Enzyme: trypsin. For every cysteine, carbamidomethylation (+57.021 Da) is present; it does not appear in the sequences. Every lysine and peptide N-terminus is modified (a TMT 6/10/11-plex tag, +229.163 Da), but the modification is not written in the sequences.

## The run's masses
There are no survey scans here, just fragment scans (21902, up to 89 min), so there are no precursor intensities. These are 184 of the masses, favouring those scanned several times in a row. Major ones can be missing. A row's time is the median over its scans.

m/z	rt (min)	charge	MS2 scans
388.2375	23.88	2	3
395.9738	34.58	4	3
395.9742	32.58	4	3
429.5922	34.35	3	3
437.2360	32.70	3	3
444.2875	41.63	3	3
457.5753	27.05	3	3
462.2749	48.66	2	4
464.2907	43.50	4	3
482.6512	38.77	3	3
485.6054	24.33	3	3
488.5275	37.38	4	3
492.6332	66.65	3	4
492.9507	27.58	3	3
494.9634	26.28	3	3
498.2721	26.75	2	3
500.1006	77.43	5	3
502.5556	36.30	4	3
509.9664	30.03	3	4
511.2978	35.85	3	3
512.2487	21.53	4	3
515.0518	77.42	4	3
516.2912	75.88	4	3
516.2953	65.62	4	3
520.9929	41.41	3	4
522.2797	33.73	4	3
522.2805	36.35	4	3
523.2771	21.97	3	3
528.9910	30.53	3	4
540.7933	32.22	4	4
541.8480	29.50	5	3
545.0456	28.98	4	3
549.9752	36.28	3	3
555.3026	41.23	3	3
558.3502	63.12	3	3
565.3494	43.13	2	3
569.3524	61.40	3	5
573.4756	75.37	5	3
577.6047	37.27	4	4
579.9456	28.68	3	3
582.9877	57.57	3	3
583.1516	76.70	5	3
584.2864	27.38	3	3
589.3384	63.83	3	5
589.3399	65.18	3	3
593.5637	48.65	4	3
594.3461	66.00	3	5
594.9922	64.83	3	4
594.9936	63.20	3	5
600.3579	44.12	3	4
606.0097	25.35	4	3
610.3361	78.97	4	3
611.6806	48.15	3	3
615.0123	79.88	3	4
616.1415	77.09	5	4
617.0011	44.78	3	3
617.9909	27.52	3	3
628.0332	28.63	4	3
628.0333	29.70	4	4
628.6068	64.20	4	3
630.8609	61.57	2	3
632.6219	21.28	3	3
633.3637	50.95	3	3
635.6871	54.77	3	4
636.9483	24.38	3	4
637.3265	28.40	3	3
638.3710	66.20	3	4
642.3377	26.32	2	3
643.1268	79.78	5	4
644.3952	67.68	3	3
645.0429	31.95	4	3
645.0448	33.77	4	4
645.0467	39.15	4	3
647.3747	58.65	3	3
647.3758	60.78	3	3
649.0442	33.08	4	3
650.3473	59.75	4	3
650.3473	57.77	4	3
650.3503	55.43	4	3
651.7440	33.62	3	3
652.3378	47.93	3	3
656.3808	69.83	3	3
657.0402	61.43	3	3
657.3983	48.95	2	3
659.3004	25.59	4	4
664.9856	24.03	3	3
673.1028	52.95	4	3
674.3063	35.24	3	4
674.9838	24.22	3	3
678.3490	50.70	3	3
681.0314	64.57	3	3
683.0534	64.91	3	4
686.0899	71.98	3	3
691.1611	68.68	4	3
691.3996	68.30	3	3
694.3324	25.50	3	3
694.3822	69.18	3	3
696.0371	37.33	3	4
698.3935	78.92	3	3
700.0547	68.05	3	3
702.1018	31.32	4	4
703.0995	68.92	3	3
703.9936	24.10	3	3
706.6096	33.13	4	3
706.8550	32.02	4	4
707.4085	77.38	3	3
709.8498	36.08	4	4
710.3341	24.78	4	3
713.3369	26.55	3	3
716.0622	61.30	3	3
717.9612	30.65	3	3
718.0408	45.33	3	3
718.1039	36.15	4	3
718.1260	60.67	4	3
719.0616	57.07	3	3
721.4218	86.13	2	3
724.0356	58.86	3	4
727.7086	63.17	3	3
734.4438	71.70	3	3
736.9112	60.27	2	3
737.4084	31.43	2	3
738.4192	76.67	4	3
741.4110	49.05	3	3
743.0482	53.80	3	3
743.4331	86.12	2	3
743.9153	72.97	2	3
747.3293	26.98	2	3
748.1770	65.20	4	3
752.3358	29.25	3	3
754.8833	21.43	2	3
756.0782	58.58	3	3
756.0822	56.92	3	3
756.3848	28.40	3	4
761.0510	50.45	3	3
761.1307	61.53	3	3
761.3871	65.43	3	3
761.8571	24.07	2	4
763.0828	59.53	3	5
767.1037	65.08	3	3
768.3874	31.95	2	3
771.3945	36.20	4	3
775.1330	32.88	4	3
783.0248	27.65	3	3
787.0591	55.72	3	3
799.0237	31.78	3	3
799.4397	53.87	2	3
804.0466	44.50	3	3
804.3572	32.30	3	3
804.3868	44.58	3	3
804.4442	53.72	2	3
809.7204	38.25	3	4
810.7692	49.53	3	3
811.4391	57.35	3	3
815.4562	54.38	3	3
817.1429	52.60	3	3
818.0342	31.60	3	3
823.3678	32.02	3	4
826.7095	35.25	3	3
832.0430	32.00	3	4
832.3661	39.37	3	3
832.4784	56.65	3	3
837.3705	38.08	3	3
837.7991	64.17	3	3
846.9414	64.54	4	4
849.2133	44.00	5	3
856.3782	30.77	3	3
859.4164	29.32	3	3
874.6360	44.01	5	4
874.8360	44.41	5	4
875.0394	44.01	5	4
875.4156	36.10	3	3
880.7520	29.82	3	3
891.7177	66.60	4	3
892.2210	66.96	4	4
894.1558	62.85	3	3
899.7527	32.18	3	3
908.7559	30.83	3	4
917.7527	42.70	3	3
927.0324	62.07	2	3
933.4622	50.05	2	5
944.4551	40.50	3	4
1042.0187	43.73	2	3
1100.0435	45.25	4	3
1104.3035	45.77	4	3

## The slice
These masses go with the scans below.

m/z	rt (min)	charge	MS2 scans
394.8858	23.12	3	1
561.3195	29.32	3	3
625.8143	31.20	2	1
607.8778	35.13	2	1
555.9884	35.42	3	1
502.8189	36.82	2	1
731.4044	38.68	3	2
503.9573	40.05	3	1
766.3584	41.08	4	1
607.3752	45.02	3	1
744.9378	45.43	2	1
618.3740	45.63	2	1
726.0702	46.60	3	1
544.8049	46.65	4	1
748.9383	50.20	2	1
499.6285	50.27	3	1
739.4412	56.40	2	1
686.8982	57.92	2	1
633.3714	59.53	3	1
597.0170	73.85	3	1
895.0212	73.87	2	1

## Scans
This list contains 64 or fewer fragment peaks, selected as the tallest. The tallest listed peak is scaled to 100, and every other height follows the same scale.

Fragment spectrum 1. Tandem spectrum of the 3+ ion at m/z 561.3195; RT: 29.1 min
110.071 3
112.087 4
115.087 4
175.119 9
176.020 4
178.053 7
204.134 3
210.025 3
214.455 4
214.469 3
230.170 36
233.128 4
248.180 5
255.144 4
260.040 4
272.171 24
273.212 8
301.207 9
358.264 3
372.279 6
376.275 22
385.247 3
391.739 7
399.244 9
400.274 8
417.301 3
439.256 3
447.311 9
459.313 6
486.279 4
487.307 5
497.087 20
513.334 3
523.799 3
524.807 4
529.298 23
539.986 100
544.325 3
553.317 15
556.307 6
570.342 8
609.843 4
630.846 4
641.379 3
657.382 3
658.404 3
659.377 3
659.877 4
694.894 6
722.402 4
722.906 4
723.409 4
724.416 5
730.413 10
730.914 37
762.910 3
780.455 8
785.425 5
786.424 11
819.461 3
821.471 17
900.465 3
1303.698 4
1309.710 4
Possible identities:
1) AVSM[Oxidation]ARPYNAK - high
Matched peaks: y1 = 376.275, y2 = 447.311, y4 = 724.416, y5 = 821.471, y7++ = 524.807, b1 = 301.207, b2 = 400.274, b3 = 487.307, y1-H2O = 358.264, y3-NH3 = 544.325, b4-CH4SO = 570.342, b5-CH4SO = 641.379, a1 = 273.212, a2 = 372.279, a3 = 459.313, prec-CH4SO+++ = 539.986, imm R-NH3 = 112.087, cleaved tag = 230.170

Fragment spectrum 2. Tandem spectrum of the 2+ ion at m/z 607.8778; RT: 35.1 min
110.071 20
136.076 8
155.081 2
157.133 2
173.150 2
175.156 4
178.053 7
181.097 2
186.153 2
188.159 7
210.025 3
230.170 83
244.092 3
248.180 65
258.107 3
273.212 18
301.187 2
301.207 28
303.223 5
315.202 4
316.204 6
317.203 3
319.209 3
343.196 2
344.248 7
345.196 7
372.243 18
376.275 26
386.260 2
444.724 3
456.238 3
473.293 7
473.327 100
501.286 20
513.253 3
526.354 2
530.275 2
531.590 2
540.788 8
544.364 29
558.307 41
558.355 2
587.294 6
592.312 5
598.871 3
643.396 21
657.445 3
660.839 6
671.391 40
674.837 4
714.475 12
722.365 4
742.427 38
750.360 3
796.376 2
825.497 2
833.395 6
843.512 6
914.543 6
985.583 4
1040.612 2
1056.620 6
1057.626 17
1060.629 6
Possible identities:
1) AAEGIAPK - high
Matched peaks: y1 = 376.275, y2 = 473.327, y3 = 544.364, y4 = 657.445, y5 = 714.475, y6 = 843.512, y7 = 914.543, b1 = 301.207, b2 = 372.243, b3 = 501.286, b4 = 558.307, b5 = 671.391, b6 = 742.427, y3-H2O = 526.354, y6-H2O = 825.497, a1 = 273.212, a2 = 344.248, a3 = 473.293, a5 = 643.396, prec-H2O++ = 598.871, int. AEG = 258.107, cleaved tag = 230.170

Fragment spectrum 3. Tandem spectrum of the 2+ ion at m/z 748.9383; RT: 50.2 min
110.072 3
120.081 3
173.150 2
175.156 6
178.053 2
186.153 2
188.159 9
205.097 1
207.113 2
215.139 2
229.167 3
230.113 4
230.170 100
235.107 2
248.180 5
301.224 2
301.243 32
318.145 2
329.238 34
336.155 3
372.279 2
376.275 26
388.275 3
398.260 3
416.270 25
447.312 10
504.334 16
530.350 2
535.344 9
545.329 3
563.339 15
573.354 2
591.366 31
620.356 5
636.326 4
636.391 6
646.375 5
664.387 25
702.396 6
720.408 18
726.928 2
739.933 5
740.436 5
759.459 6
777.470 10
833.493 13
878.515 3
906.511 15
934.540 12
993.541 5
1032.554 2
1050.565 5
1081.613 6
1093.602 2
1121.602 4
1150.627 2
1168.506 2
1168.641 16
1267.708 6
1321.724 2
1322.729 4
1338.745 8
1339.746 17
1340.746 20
Possible identities:
1) VSFTIESGAK - high
Matched peaks: y1 = 376.275, y2 = 447.312, y3 = 504.334, y4 = 591.366, y5 = 720.408, y6 = 833.493, y7 = 934.540, y8 = 1081.613, y9 = 1168.641, b1 = 329.238, b2 = 416.270, b3 = 563.339, b4 = 664.387, b5 = 777.470, b6 = 906.511, b7 = 993.541, b8 = 1050.565, b9 = 1121.602, y4-H2O = 573.354, y5-H2O = 702.396, y9-H2O = 1150.627, b2-H2O = 398.260, b3-H2O = 545.329, b4-H2O = 646.375, b5-H2O = 759.459, b8-H2O = 1032.554, a1 = 301.243, a2 = 388.275, a3 = 535.344, a4 = 636.391, a6 = 878.515, a9 = 1093.602, prec-H2O++ = 739.933, int. SF-CO = 207.113, int. TI = 215.139, int. SF = 235.107, int. SFT-H2O = 318.145, int. SFT = 336.155, imm F = 120.081, cleaved tag = 230.170, prec-H2O++ iso1 = 740.436

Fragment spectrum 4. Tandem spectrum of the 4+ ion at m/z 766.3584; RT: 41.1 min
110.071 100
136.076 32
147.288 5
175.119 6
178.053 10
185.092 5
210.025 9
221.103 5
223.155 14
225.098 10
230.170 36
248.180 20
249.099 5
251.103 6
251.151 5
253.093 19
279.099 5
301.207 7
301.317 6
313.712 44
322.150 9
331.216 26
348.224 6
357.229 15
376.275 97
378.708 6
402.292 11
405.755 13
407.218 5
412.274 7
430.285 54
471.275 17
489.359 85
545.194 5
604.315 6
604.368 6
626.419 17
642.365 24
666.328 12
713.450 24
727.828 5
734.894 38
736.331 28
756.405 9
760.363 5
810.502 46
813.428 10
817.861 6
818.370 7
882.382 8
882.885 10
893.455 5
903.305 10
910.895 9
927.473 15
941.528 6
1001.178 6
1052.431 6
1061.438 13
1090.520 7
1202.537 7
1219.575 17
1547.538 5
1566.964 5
Possible identities:
1) TVPDNGNYEHDYEGADDMPSHIK - high
Matched peaks: y1 = 376.275, y2 = 489.359, y3 = 626.419, y3++ = 313.712, y4 = 713.450, y4++ = 357.229, y5 = 810.502, y5++ = 405.755, y6 = 941.528, y6++ = 471.275, b1 = 331.216, b2 = 430.285, b4 = 642.365, b5 = 756.405, b6 = 813.428, b7 = 927.473, b8 = 1090.520, b9 = 1219.575, b11++ = 736.331, b12++ = 817.861, b13++ = 882.382, b14++ = 910.895, b17++ = 1061.438, y4-H2O++ = 348.224, b2-H2O = 412.274, b9-NH3 = 1202.537, b11-NH3++ = 727.828, b17-H2O++ = 1052.431, a2 = 402.292, int. PS = 185.092, int. HI-CO = 223.155, int. SH = 225.098, int. DY-CO = 251.103, int. HI = 251.151, int. HD = 253.093, int. DY = 279.099, int. PSH = 322.150, int. YEHD = 545.194, imm H = 110.071, imm Y = 136.076, cleaved tag = 230.170, b12++ iso1 = 818.370, b13++ iso1 = 882.885

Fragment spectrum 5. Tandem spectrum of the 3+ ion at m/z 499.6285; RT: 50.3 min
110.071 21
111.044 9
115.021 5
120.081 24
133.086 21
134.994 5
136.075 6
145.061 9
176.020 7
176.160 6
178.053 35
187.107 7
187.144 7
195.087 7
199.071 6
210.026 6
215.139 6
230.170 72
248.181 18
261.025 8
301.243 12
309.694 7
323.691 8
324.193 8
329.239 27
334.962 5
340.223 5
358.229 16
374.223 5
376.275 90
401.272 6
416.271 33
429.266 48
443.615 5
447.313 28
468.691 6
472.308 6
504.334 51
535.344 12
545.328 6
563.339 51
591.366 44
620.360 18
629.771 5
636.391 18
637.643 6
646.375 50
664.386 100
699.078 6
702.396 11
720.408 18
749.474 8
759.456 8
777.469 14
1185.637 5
Same neutral mass as scan 3, in a different charge state and at about the same time. Shared peaks include that scan's b3, b4, b5, y1, y2, y3, y4 and y5.
Possible identities:
1) VSFTIESGAK - high
Matched peaks: y1 = 376.275, y2 = 447.313, y3 = 504.334, y4 = 591.366, y5 = 720.408, b1 = 329.239, b2 = 416.271, b3 = 563.339, b4 = 664.386, b5 = 777.469, y5-H2O = 702.396, b3-H2O = 545.328, b4-H2O = 646.375, b5-H2O = 759.456, a1 = 301.243, a3 = 535.344, a4 = 636.391, a5 = 749.474, int. SG = 145.061, int. TI-CO = 187.144, int. TI = 215.139, imm F = 120.081, cleaved tag = 230.170

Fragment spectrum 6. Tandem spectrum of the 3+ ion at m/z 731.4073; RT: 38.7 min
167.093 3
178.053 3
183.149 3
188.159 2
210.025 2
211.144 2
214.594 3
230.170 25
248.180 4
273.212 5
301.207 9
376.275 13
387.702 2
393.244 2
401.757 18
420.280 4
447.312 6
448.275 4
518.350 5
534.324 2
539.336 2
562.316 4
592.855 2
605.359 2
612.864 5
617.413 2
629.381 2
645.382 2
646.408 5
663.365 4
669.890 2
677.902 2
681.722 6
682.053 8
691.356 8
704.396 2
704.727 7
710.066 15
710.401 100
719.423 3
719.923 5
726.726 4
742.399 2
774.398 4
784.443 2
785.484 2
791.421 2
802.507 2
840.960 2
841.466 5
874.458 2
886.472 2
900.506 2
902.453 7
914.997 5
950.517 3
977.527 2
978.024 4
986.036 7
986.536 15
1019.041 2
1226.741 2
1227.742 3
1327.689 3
Possible identities:
1) AFNEM[Oxidation]QPIVDRQAAK - fairly high
Matched peaks: y1 = 376.275, y2 = 447.312, y3 = 518.350, y4 = 646.408, y5 = 802.507, y5++ = 401.757, y9 = 1226.741, y10++ = 677.902, b1 = 301.207, b2 = 448.275, b3 = 562.316, b4 = 691.356, y4-NH3 = 629.381, y5-NH3 = 785.484, y5-NH3++ = 393.244, y6-NH3 = 900.506, y9-NH3++ = 605.359, b5-CH4SO = 774.398, b6-CH4SO = 902.453, a1 = 273.212, a2 = 420.280, a3 = 534.324, a4 = 663.365, prec-CH4SO+++ = 710.066, cleaved tag = 230.170, y9 iso1 = 1227.742

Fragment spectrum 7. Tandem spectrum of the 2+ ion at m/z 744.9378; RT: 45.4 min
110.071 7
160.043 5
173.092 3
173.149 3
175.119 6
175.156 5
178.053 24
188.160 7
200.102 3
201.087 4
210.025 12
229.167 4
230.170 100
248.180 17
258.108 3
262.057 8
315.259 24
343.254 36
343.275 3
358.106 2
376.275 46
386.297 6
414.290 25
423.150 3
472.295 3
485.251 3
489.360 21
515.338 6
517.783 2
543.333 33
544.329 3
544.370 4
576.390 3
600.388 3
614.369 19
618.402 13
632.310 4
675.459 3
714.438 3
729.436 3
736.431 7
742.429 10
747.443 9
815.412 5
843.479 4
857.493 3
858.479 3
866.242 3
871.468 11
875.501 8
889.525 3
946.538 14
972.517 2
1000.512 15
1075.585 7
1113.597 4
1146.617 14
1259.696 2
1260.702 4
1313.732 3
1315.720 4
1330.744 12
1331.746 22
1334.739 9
Possible identities:
1) LAEAQEELK - high
Matched peaks: y1 = 376.275, y2 = 489.360, y3 = 618.402, y4 = 747.443, y5 = 875.501, y6 = 946.538, y7 = 1075.585, y8 = 1146.617, b1 = 343.254, b2 = 414.290, b3 = 543.333, b4 = 614.369, b5 = 742.429, b6 = 871.468, b7 = 1000.512, b8 = 1113.597, y3-H2O = 600.388, y4-H2O = 729.436, y5-H2O = 857.493, y5-NH3 = 858.479, a1 = 315.259, a2 = 386.297, a3 = 515.338, a5 = 714.438, a6 = 843.479, a7 = 972.517, int. AE-CO = 173.092, int. AQ = 200.102, int. AE = 201.087, int. QE = 258.108, cleaved tag = 230.170

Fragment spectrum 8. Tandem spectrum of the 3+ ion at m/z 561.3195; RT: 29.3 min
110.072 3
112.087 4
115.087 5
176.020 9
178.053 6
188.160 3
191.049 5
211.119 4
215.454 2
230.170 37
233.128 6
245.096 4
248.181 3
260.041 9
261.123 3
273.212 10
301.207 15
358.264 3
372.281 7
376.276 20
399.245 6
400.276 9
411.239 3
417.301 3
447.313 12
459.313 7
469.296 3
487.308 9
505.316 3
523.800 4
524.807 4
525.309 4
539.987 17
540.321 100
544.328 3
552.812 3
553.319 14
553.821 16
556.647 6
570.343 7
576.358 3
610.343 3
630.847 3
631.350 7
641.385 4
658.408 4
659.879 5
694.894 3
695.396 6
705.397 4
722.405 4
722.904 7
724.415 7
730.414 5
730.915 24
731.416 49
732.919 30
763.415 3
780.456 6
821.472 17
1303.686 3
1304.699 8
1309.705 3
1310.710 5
Same precursor as scan 1 and at about the same time. Recurring here: scan 1's b1, b2, b3, y1, y2, y4, y5 and y7++.
Possible identities:
1) AVSM[Oxidation]ARPYNAK - high
Matched peaks: y1 = 376.276, y2 = 447.313, y4 = 724.415, y5 = 821.472, y5++ = 411.239, y7++ = 524.807, b1 = 301.207, b2 = 400.276, b3 = 487.308, y1-H2O = 358.264, y3-NH3 = 544.328, b3-H2O = 469.296, b4-CH4SO = 570.343, b5-CH4SO = 641.385, a1 = 273.212, a2 = 372.281, a3 = 459.313, prec-CH4SO+++ = 539.987, imm R-NH3 = 112.087, cleaved tag = 230.170, y7++ iso1 = 525.309

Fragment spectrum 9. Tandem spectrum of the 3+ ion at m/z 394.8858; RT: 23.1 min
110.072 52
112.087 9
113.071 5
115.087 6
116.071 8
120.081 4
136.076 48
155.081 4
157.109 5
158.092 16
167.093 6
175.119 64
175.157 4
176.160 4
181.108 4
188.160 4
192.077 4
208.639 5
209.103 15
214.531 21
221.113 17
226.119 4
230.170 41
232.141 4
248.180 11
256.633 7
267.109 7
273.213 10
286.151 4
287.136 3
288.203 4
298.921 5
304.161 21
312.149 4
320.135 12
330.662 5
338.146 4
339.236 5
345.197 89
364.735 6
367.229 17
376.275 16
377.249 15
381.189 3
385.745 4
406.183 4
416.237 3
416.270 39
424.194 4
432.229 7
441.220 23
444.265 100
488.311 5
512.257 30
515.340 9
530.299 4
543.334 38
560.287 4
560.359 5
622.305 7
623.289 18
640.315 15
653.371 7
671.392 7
Possible identities:
1) DVVQAHER - high
Matched peaks: y1 = 175.119, y2 = 304.161, y3 = 441.220, y3++ = 221.113, y4 = 512.257, y4++ = 256.633, y5 = 640.315, b1 = 345.197, b2 = 444.265, b3 = 543.334, b4 = 671.392, y1-H2O = 157.109, y1-NH3 = 158.092, y2-H2O = 286.151, y2-NH3 = 287.136, y3-NH3 = 424.194, y5-H2O = 622.305, y5-NH3 = 623.289, y5-NH3++ = 312.149, a2 = 416.270, a3 = 515.340, int. AH-CO = 181.108, int. AH = 209.103, int. HE = 267.109, int. AHE-H2O = 320.135, int. AHE = 338.146, imm H = 110.072, imm R-NH3 = 112.087, cleaved tag = 230.170

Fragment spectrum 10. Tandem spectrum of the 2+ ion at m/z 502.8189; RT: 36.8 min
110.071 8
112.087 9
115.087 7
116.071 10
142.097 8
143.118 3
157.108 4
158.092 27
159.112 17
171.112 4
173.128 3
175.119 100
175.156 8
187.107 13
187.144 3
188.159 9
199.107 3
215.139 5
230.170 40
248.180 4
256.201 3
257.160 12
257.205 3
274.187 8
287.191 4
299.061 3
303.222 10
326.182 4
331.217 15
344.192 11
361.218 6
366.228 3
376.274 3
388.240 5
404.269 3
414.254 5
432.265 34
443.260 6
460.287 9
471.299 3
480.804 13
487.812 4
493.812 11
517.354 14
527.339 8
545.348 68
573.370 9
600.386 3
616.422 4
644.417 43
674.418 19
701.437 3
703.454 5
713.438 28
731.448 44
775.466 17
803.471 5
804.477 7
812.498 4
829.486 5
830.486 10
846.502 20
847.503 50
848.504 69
Possible identities:
1) TTIVSVR - high
Matched peaks: y1 = 175.119, y2 = 274.187, y3 = 361.218, y4 = 460.287, y5 = 573.370, y5++ = 287.191, y6 = 674.418, b1 = 331.217, b2 = 432.265, b3 = 545.348, b4 = 644.417, b5 = 731.448, y1-H2O = 157.108, y1-NH3 = 158.092, y2-NH3 = 257.160, y3-NH3 = 344.192, y4-NH3 = 443.260, b2-H2O = 414.254, b3-H2O = 527.339, b5-H2O = 713.438, b6-H2O = 812.498, a1 = 303.222, a2 = 404.269, a3 = 517.354, a4 = 616.422, a5 = 703.454, prec-H2O++ = 493.812, int. VS-CO = 159.112, int. VS = 187.107, int. TI-CO = 187.144, int. TI = 215.139, imm R-NH3 = 112.087, cleaved tag = 230.170

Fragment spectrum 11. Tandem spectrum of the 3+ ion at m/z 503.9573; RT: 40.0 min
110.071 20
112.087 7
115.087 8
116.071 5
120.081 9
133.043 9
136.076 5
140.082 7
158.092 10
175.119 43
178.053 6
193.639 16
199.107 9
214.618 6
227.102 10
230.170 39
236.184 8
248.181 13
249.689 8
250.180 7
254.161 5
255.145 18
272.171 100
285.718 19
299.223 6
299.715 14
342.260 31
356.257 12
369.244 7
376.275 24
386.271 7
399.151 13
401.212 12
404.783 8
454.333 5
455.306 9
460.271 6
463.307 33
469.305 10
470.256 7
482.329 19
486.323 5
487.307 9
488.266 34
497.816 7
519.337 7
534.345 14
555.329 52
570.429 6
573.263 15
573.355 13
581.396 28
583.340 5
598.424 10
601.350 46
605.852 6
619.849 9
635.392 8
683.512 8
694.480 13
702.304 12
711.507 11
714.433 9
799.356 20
Possible identities:
1) RIVLPEGDEPR - high
Matched peaks: y1 = 175.119, y2 = 272.171, y3 = 401.212, y5 = 573.263, y6 = 702.304, y7 = 799.356, b1 = 386.271, b1++ = 193.639, b2++ = 250.180, b3 = 598.424, b3++ = 299.715, b4 = 711.507, b4++ = 356.257, b5++ = 404.783, b6++ = 469.305, b7++ = 497.816, b8++ = 555.329, b9++ = 619.849, y1-NH3 = 158.092, y2-H2O = 254.161, y2-NH3 = 255.145, b2-NH3 = 482.329, b3-NH3 = 581.396, b4-NH3 = 694.480, a3 = 570.429, a4 = 683.512, int. PE-CO = 199.107, int. PE = 227.102, int. PEGD = 399.151, imm R-NH3 = 112.087, cleaved tag = 230.170

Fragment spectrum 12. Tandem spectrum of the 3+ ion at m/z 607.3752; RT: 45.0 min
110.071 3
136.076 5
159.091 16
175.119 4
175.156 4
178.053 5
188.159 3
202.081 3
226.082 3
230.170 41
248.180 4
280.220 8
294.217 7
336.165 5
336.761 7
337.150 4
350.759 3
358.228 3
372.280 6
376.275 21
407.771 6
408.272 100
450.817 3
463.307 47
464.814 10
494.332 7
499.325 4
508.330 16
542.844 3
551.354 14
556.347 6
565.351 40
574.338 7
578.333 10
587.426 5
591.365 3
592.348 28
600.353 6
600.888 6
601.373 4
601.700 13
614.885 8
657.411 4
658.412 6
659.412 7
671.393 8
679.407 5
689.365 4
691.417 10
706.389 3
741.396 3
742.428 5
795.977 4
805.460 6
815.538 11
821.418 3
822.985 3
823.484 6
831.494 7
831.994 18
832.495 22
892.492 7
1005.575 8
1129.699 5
Possible identities:
1) KLDLSNVQSK at M+1 - fairly high
2) LKIDSNPFAK - very low
Matched peaks (top candidate): y1 = 376.275, y2 = 463.307, y3 = 591.365, b1 = 587.426, b1++ = 294.217, b2++ = 350.759, b3 = 815.538, b3++ = 408.272, b4++ = 464.814, b5++ = 508.330, b6 = 1129.699, b6++ = 565.351, b7++ = 614.885, y3-NH3 = 574.338, b5-H2O++ = 499.325, b6-H2O++ = 556.347, prec-NH3+++ = 601.373, int. SN = 202.081, cleaved tag = 230.170

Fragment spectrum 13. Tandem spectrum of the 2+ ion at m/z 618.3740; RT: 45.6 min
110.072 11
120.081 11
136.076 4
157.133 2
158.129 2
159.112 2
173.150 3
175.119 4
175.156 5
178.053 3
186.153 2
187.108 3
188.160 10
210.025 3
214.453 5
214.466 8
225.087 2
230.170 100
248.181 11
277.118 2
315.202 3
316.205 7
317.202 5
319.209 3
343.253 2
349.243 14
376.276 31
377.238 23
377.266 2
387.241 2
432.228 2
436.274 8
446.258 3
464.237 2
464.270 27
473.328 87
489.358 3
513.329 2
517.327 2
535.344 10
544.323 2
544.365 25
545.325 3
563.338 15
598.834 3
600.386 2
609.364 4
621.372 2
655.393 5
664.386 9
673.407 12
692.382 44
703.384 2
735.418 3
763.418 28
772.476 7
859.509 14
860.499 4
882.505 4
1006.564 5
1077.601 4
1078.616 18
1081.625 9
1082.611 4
Possible identities:
1) FSVEAPK - high
Matched peaks: y1 = 376.276, y2 = 473.328, y3 = 544.365, y4 = 673.407, y5 = 772.476, y6 = 859.509, b1 = 377.238, b2 = 464.270, b3 = 563.338, b4 = 692.382, b5 = 763.418, y4-H2O = 655.393, b2-H2O = 446.258, b3-H2O = 545.325, a1 = 349.243, a2 = 436.274, a3 = 535.344, a4 = 664.386, prec-H2O++ = 609.364, int. SV-CO = 159.112, int. SV = 187.108, imm F = 120.081, cleaved tag = 230.170

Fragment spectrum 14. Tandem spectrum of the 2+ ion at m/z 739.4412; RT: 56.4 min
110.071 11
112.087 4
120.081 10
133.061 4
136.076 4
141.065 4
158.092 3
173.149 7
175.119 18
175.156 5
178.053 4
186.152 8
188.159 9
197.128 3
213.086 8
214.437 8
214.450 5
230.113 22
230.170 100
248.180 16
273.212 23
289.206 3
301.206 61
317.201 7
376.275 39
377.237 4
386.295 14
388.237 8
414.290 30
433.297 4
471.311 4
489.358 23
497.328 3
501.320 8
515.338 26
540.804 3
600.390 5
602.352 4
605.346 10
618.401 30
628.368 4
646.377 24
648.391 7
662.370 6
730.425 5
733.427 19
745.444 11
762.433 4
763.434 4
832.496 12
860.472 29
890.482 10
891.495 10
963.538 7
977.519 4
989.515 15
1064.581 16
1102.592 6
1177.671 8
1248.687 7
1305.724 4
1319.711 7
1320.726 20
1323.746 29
Possible identities:
1) AITMVDELK - high
Matched peaks: y1 = 376.275, y2 = 489.358, y3 = 618.401, y4 = 733.427, y5 = 832.496, y6 = 963.538, y7 = 1064.581, y8 = 1177.671, b1 = 301.206, b2 = 414.290, b3 = 515.338, b4 = 646.377, b5 = 745.444, b6 = 860.472, b7 = 989.515, b8 = 1102.592, y3-H2O = 600.390, b3-H2O = 497.328, b4-H2O = 628.368, a1 = 273.212, a2 = 386.295, prec-H2O++ = 730.425, cleaved tag = 230.170

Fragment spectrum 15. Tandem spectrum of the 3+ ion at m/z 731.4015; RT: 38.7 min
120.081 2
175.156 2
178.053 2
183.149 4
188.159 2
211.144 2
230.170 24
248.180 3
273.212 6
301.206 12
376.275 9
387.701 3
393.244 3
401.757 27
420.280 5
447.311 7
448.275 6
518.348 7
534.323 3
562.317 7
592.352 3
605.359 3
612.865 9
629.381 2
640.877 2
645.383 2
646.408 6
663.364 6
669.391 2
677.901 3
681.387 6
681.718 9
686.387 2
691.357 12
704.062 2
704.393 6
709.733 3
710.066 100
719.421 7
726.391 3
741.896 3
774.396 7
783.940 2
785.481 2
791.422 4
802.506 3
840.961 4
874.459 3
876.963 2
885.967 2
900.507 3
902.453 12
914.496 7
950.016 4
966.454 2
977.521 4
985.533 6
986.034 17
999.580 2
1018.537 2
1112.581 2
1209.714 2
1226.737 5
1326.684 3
Same precursor as scan 6 and at about the same time. Recurring here: that scan's y1, y2, y3, y4, y5, y5++, y9 and y10++.
Possible identities:
1) AFNEM[Oxidation]QPIVDRQAAK - high
Matched peaks: y1 = 376.275, y2 = 447.311, y3 = 518.348, y4 = 646.408, y5 = 802.506, y5++ = 401.757, y9 = 1226.737, y10++ = 677.901, b1 = 301.206, b2 = 448.275, b3 = 562.317, b4 = 691.357, b6 = 966.454, y4-NH3 = 629.381, y5-NH3 = 785.481, y5-NH3++ = 393.244, y6-NH3 = 900.507, y7-NH3 = 999.580, y9-NH3 = 1209.714, y9-NH3++ = 605.359, y10-NH3++ = 669.391, b5-CH4SO = 774.396, b6-CH4SO = 902.453, b10-CH4SO = 1326.684, a1 = 273.212, a2 = 420.280, a3 = 534.323, a4 = 663.364, prec-CH4SO+++ = 710.066, imm F = 120.081, cleaved tag = 230.170

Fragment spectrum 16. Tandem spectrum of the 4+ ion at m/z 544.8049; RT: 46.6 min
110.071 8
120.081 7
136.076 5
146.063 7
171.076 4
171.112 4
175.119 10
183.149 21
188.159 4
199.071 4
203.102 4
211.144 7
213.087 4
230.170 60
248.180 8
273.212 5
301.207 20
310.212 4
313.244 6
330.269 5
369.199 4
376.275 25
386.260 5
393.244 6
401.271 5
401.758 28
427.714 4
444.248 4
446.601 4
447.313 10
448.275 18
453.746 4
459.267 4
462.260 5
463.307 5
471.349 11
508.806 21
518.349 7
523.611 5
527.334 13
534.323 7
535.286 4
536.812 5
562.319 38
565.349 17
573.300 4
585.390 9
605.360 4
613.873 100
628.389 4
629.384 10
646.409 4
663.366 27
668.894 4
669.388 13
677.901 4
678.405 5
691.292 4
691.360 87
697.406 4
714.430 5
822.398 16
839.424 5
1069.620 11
Compared with scan 15, this peptide measures about 15.99 Da lighter. The peaks in common include scan 15's b3, b4, y1, y2, y3, y4, y5++ and y10++.
Possible identities:
1) AFNEMQPIVDRQAAK - high
Matched peaks: y1 = 376.275, y2 = 447.313, y3 = 518.349, y4 = 646.409, y5++ = 401.758, y6++ = 459.267, y7++ = 508.806, y8++ = 565.349, y9++ = 613.873, y10++ = 677.901, b1 = 301.207, b2 = 448.275, b3 = 562.319, b4 = 691.360, b5 = 822.398, y4-NH3 = 629.384, y5-NH3++ = 393.244, y9-NH3++ = 605.360, y10-H2O++ = 668.894, y10-NH3++ = 669.388, a1 = 273.212, a3 = 534.323, a4 = 663.366, int. PI-CO = 183.149, int. PI = 211.144, int. PIV = 310.212, imm F = 120.081, cleaved tag = 230.170, y10++ iso1 = 678.405

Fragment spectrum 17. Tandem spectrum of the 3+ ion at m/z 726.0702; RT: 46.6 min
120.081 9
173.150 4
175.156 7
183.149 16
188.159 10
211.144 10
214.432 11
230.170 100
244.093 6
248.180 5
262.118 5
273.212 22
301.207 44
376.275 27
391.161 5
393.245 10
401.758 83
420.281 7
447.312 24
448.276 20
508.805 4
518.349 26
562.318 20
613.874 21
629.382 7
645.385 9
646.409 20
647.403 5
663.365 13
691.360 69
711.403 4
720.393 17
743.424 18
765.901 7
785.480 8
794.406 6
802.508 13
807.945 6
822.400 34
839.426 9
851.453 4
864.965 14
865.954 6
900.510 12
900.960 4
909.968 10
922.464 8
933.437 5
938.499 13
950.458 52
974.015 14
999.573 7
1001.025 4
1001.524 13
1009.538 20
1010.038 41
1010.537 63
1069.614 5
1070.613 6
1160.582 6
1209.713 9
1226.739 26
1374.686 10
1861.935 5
Same neutral mass as scan 16, at another charge and at about the same time. The peaks in common include that scan's b5, y1, y2, y3, y4, y5++, y7++ and y9++.
Possible identities:
1) AFNEMQPIVDRQAAK - high
Matched peaks: y1 = 376.275, y2 = 447.312, y3 = 518.349, y4 = 646.409, y5 = 802.508, y5++ = 401.758, y7++ = 508.805, y9 = 1226.739, y9++ = 613.874, y11++ = 743.424, y12++ = 807.945, y13++ = 864.965, y14++ = 938.499, b1 = 301.207, b2 = 448.276, b3 = 562.318, b4 = 691.360, b5 = 822.400, b6 = 950.458, b10 = 1374.686, b11++ = 765.901, b14++ = 900.960, y4-NH3 = 629.382, y5-NH3 = 785.480, y5-NH3++ = 393.245, y6-NH3 = 900.510, y7-NH3 = 999.573, y9-NH3 = 1209.713, b6-NH3 = 933.437, a1 = 273.212, a2 = 420.281, a4 = 663.365, a5 = 794.406, a6 = 922.464, prec-NH3+++ = 720.393, int. PI-CO = 183.149, int. PI = 211.144, int. NE = 244.093, int. FN = 262.118, int. FNE = 391.161, imm F = 120.081, cleaved tag = 230.170

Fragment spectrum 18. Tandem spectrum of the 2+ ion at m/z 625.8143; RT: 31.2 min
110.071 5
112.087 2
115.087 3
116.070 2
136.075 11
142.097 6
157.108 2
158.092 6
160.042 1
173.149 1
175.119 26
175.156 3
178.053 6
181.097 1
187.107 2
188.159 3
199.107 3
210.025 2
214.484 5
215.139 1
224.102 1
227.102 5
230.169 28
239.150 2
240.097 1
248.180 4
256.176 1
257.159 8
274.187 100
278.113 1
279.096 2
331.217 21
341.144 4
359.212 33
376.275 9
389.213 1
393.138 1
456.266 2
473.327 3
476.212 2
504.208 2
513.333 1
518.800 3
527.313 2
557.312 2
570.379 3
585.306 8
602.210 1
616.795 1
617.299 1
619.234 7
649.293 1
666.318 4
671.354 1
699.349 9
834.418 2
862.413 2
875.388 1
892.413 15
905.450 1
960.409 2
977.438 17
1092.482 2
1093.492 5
Possible identities:
1) EPENYDVR - high
Matched peaks: y1 = 175.119, y2 = 274.187, y3 = 389.213, y5 = 666.318, y7 = 892.413, b1 = 359.212, b2 = 456.266, b3 = 585.306, b4 = 699.349, b5 = 862.413, b6 = 977.438, y1-H2O = 157.108, y1-NH3 = 158.092, y2-H2O = 256.176, y2-NH3 = 257.159, y5-NH3 = 649.293, y7-NH3 = 875.388, b6-NH3 = 960.409, a1 = 331.217, a3 = 557.312, a4 = 671.354, a5 = 834.418, prec-NH3++ = 617.299, int. PE-CO = 199.107, int. PE = 227.102, int. NY = 278.113, int. YD = 279.096, int. PEN = 341.144, int. NYD = 393.138, int. PENY = 504.208, int. PENYD = 619.234, imm R-NH3 = 112.087, imm Y = 136.075, cleaved tag = 230.169

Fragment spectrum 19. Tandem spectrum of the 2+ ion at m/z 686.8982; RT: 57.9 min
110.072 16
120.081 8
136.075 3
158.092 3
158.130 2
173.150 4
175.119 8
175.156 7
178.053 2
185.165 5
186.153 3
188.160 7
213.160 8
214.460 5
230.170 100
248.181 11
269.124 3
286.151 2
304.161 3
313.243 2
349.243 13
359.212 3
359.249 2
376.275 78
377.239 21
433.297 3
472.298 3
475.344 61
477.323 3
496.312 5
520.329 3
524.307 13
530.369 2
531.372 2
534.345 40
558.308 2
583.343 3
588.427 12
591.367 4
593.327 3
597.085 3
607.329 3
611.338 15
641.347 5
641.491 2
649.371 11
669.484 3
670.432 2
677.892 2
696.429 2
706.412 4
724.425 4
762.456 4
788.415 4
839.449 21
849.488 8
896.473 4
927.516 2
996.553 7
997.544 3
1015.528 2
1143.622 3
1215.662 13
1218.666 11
Possible identities:
1) FFSIDGTK - high
Matched peaks: y1 = 376.275, y2 = 477.323, y3 = 534.345, y4 = 649.371, y5 = 762.456, y6 = 849.488, y7 = 996.553, b1 = 377.239, b2 = 524.307, b3 = 611.338, b4 = 724.425, b5 = 839.449, b6 = 896.473, y1-NH3 = 359.249, b3-H2O = 593.327, b4-H2O = 706.412, a1 = 349.243, a2 = 496.312, a3 = 583.343, a4 = 696.429, prec-H2O++ = 677.892, imm F = 120.081, cleaved tag = 230.170
Likely also present: EPQGFVADATINTPNGVLVASGK (4+, m/z 686.63): y2 = 433.297, y3 = 520.329, y4 = 591.367, b4 = 641.347, b5 = 788.415

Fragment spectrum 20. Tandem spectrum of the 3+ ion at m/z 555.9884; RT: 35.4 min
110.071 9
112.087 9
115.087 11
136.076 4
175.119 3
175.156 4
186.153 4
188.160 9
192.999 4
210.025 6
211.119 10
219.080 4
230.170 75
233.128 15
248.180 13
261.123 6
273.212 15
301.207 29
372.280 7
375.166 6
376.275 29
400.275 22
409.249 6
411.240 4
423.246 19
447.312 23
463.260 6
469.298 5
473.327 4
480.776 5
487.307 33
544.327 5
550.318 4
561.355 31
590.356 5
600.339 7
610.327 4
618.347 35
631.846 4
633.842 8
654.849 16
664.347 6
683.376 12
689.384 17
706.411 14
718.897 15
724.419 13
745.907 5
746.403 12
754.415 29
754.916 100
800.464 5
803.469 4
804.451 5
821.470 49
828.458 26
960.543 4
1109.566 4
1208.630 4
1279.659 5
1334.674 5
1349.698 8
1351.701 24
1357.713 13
Against scan 1, the neutral mass is about 15.99 Da lighter. The peaks in common include scan 1's b1, b2, b3, y1, y2, y4 and y5.
Possible identities:
1) AVSMARPYNAK - high
Matched peaks: y1 = 376.275, y2 = 447.312, y3 = 561.355, y4 = 724.419, y5 = 821.470, y5++ = 411.240, y9++ = 633.842, y10++ = 683.376, b1 = 301.207, b2 = 400.275, b3 = 487.307, b4 = 618.347, b5 = 689.384, b6++ = 423.246, b9++ = 610.327, y3-NH3 = 544.327, y4-H2O = 706.411, y5-NH3 = 804.451, y6-NH3 = 960.543, y6-NH3++ = 480.776, b3-H2O = 469.298, b4-H2O = 600.339, b6-NH3 = 828.458, b7-NH3++ = 463.260, a1 = 273.212, a2 = 372.280, a4 = 590.356, prec-NH3+++ = 550.318, int. SM = 219.080, int. PY-CO = 233.128, int. PY = 261.123, int. PYN = 375.166, imm R-NH3 = 112.087, imm Y = 136.076, cleaved tag = 230.170

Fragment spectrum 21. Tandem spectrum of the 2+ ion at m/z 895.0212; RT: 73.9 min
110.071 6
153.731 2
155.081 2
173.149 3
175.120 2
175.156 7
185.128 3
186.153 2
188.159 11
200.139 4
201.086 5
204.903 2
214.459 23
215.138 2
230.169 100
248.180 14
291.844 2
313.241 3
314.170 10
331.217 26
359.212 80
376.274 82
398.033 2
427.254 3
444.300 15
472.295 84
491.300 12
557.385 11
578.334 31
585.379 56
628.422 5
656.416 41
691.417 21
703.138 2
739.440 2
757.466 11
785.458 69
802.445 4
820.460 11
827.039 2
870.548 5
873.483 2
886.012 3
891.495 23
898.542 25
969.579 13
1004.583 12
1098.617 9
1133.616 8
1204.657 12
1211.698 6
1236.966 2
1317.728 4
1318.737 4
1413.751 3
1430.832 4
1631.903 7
Possible identities:
1) ELLAEIAELSDK - high
Matched peaks: y1 = 376.274, y2 = 491.300, y3 = 578.334, y4 = 691.417, y5 = 820.460, y6 = 891.495, y7 = 1004.583, y8 = 1133.616, y9 = 1204.657, y11 = 1430.832, b1 = 359.212, b2 = 472.295, b3 = 585.379, b4 = 656.416, b5 = 785.458, b6 = 898.542, b7 = 969.579, b8 = 1098.617, b9 = 1211.698, b11 = 1413.751, y5-H2O = 802.445, y6-H2O = 873.483, a1 = 331.217, a2 = 444.300, a3 = 557.385, a4 = 628.422, a5 = 757.466, a6 = 870.548, prec-H2O++ = 886.012, int. LA = 185.128, int. AE = 201.086, int. LAE = 314.170, int. LLAE = 427.254, cleaved tag = 230.169

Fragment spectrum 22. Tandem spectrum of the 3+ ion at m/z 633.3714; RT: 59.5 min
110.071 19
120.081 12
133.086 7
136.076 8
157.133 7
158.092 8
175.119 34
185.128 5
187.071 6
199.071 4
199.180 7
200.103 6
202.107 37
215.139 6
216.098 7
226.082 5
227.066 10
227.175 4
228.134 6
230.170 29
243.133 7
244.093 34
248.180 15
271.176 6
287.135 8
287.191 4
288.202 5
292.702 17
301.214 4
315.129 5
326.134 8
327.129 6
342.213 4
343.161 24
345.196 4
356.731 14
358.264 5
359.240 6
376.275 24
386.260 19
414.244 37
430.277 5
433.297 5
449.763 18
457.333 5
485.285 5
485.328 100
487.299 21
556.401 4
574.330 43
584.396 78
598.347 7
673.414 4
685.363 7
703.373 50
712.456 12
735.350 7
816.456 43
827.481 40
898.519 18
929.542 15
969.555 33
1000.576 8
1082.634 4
Possible identities:
1) GVVVQDAALLESGAAIR - high
Matched peaks: y1 = 175.119, y2 = 288.202, y3 = 359.240, y4 = 430.277, y5 = 487.299, y6 = 574.330, y7 = 703.373, y8 = 816.456, y9 = 929.542, y10 = 1000.576, b1 = 287.191, b2 = 386.260, b3 = 485.328, b4 = 584.396, b5 = 712.456, b6 = 827.481, b7 = 898.519, b8 = 969.555, b9 = 1082.634, y1-NH3 = 158.092, y2-NH3 = 271.176, y3-NH3 = 342.213, y7-H2O = 685.363, a2 = 358.264, a3 = 457.333, a4 = 556.401, int. AL-CO = 157.133, int. AL = 185.128, int. DA = 187.071, int. LL-CO = 199.180, int. GAA = 200.103, int. LE-CO = 215.139, int. SGA = 216.098, int. LL = 227.175, int. VQ = 228.134, int. LE = 243.133, int. QD = 244.093, int. SGAA = 287.135, int. QDA = 315.129, int. VQD = 343.161, cleaved tag = 230.170

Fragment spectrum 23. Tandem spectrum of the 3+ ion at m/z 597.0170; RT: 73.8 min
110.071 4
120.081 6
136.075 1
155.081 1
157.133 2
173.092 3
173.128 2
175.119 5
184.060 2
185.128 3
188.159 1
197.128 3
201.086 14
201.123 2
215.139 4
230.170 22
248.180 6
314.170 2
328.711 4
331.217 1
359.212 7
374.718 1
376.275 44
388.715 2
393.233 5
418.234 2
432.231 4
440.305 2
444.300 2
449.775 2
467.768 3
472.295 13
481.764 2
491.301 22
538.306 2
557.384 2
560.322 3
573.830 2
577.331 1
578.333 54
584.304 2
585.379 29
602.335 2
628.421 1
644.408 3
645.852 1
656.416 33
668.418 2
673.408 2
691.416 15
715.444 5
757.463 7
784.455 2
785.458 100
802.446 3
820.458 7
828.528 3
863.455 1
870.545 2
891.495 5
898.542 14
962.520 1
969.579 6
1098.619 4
Same neutral mass as scan 21, at another charge and at about the same time. The peaks in common include that scan's b7, b8, y1, y2, y3, y4, y5 and y6.
Possible identities:
1) ELLAEIAELSDK - high
Matched peaks: y1 = 376.275, y2 = 491.301, y3 = 578.333, y4 = 691.416, y5 = 820.458, y6 = 891.495, b1 = 359.212, b2 = 472.295, b3 = 585.379, b4 = 656.416, b5 = 785.458, b6 = 898.542, b7 = 969.579, b8 = 1098.619, y3-H2O = 560.322, y4-H2O = 673.408, y5-H2O = 802.446, a1 = 331.217, a2 = 444.300, a3 = 557.384, a4 = 628.421, a5 = 757.463, a6 = 870.545, int. LA-CO = 157.133, int. AE-CO = 173.092, int. LS-CO = 173.128, int. LA = 185.128, int. AE = 201.086, int. LS = 201.123, int. LAE = 314.170, cleaved tag = 230.170
Likely also present: RFGGESVLAGSIIVR (3+, m/z 597.35): y1 = 175.119, y6 = 644.408, y7 = 715.444, y8 = 828.528, b6 = 863.455, b7 = 962.520

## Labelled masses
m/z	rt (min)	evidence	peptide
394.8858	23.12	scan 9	DVVQAHER
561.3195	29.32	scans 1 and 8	AVSM[Oxidation]ARPYNAK
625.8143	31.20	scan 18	EPENYDVR
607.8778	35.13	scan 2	AAEGIAPK
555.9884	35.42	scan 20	AVSMARPYNAK
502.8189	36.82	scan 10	TTIVSVR
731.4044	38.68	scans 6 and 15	AFNEM[Oxidation]QPIVDRQAAK
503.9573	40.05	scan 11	RIVLPEGDEPR
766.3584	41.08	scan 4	TVPDNGNYEHDYEGADDMPSHIK
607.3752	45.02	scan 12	KLDLSNVQSK at M+1
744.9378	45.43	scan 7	LAEAQEELK
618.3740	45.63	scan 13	FSVEAPK
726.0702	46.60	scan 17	AFNEMQPIVDRQAAK
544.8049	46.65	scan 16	AFNEMQPIVDRQAAK
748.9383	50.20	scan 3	VSFTIESGAK
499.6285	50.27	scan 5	VSFTIESGAK
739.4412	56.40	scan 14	AITMVDELK
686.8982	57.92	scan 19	FFSIDGTK
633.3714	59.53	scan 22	GVVVQDAALLESGAAIR
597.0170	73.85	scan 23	ELLAEIAELSDK
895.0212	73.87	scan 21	ELLAEIAELSDK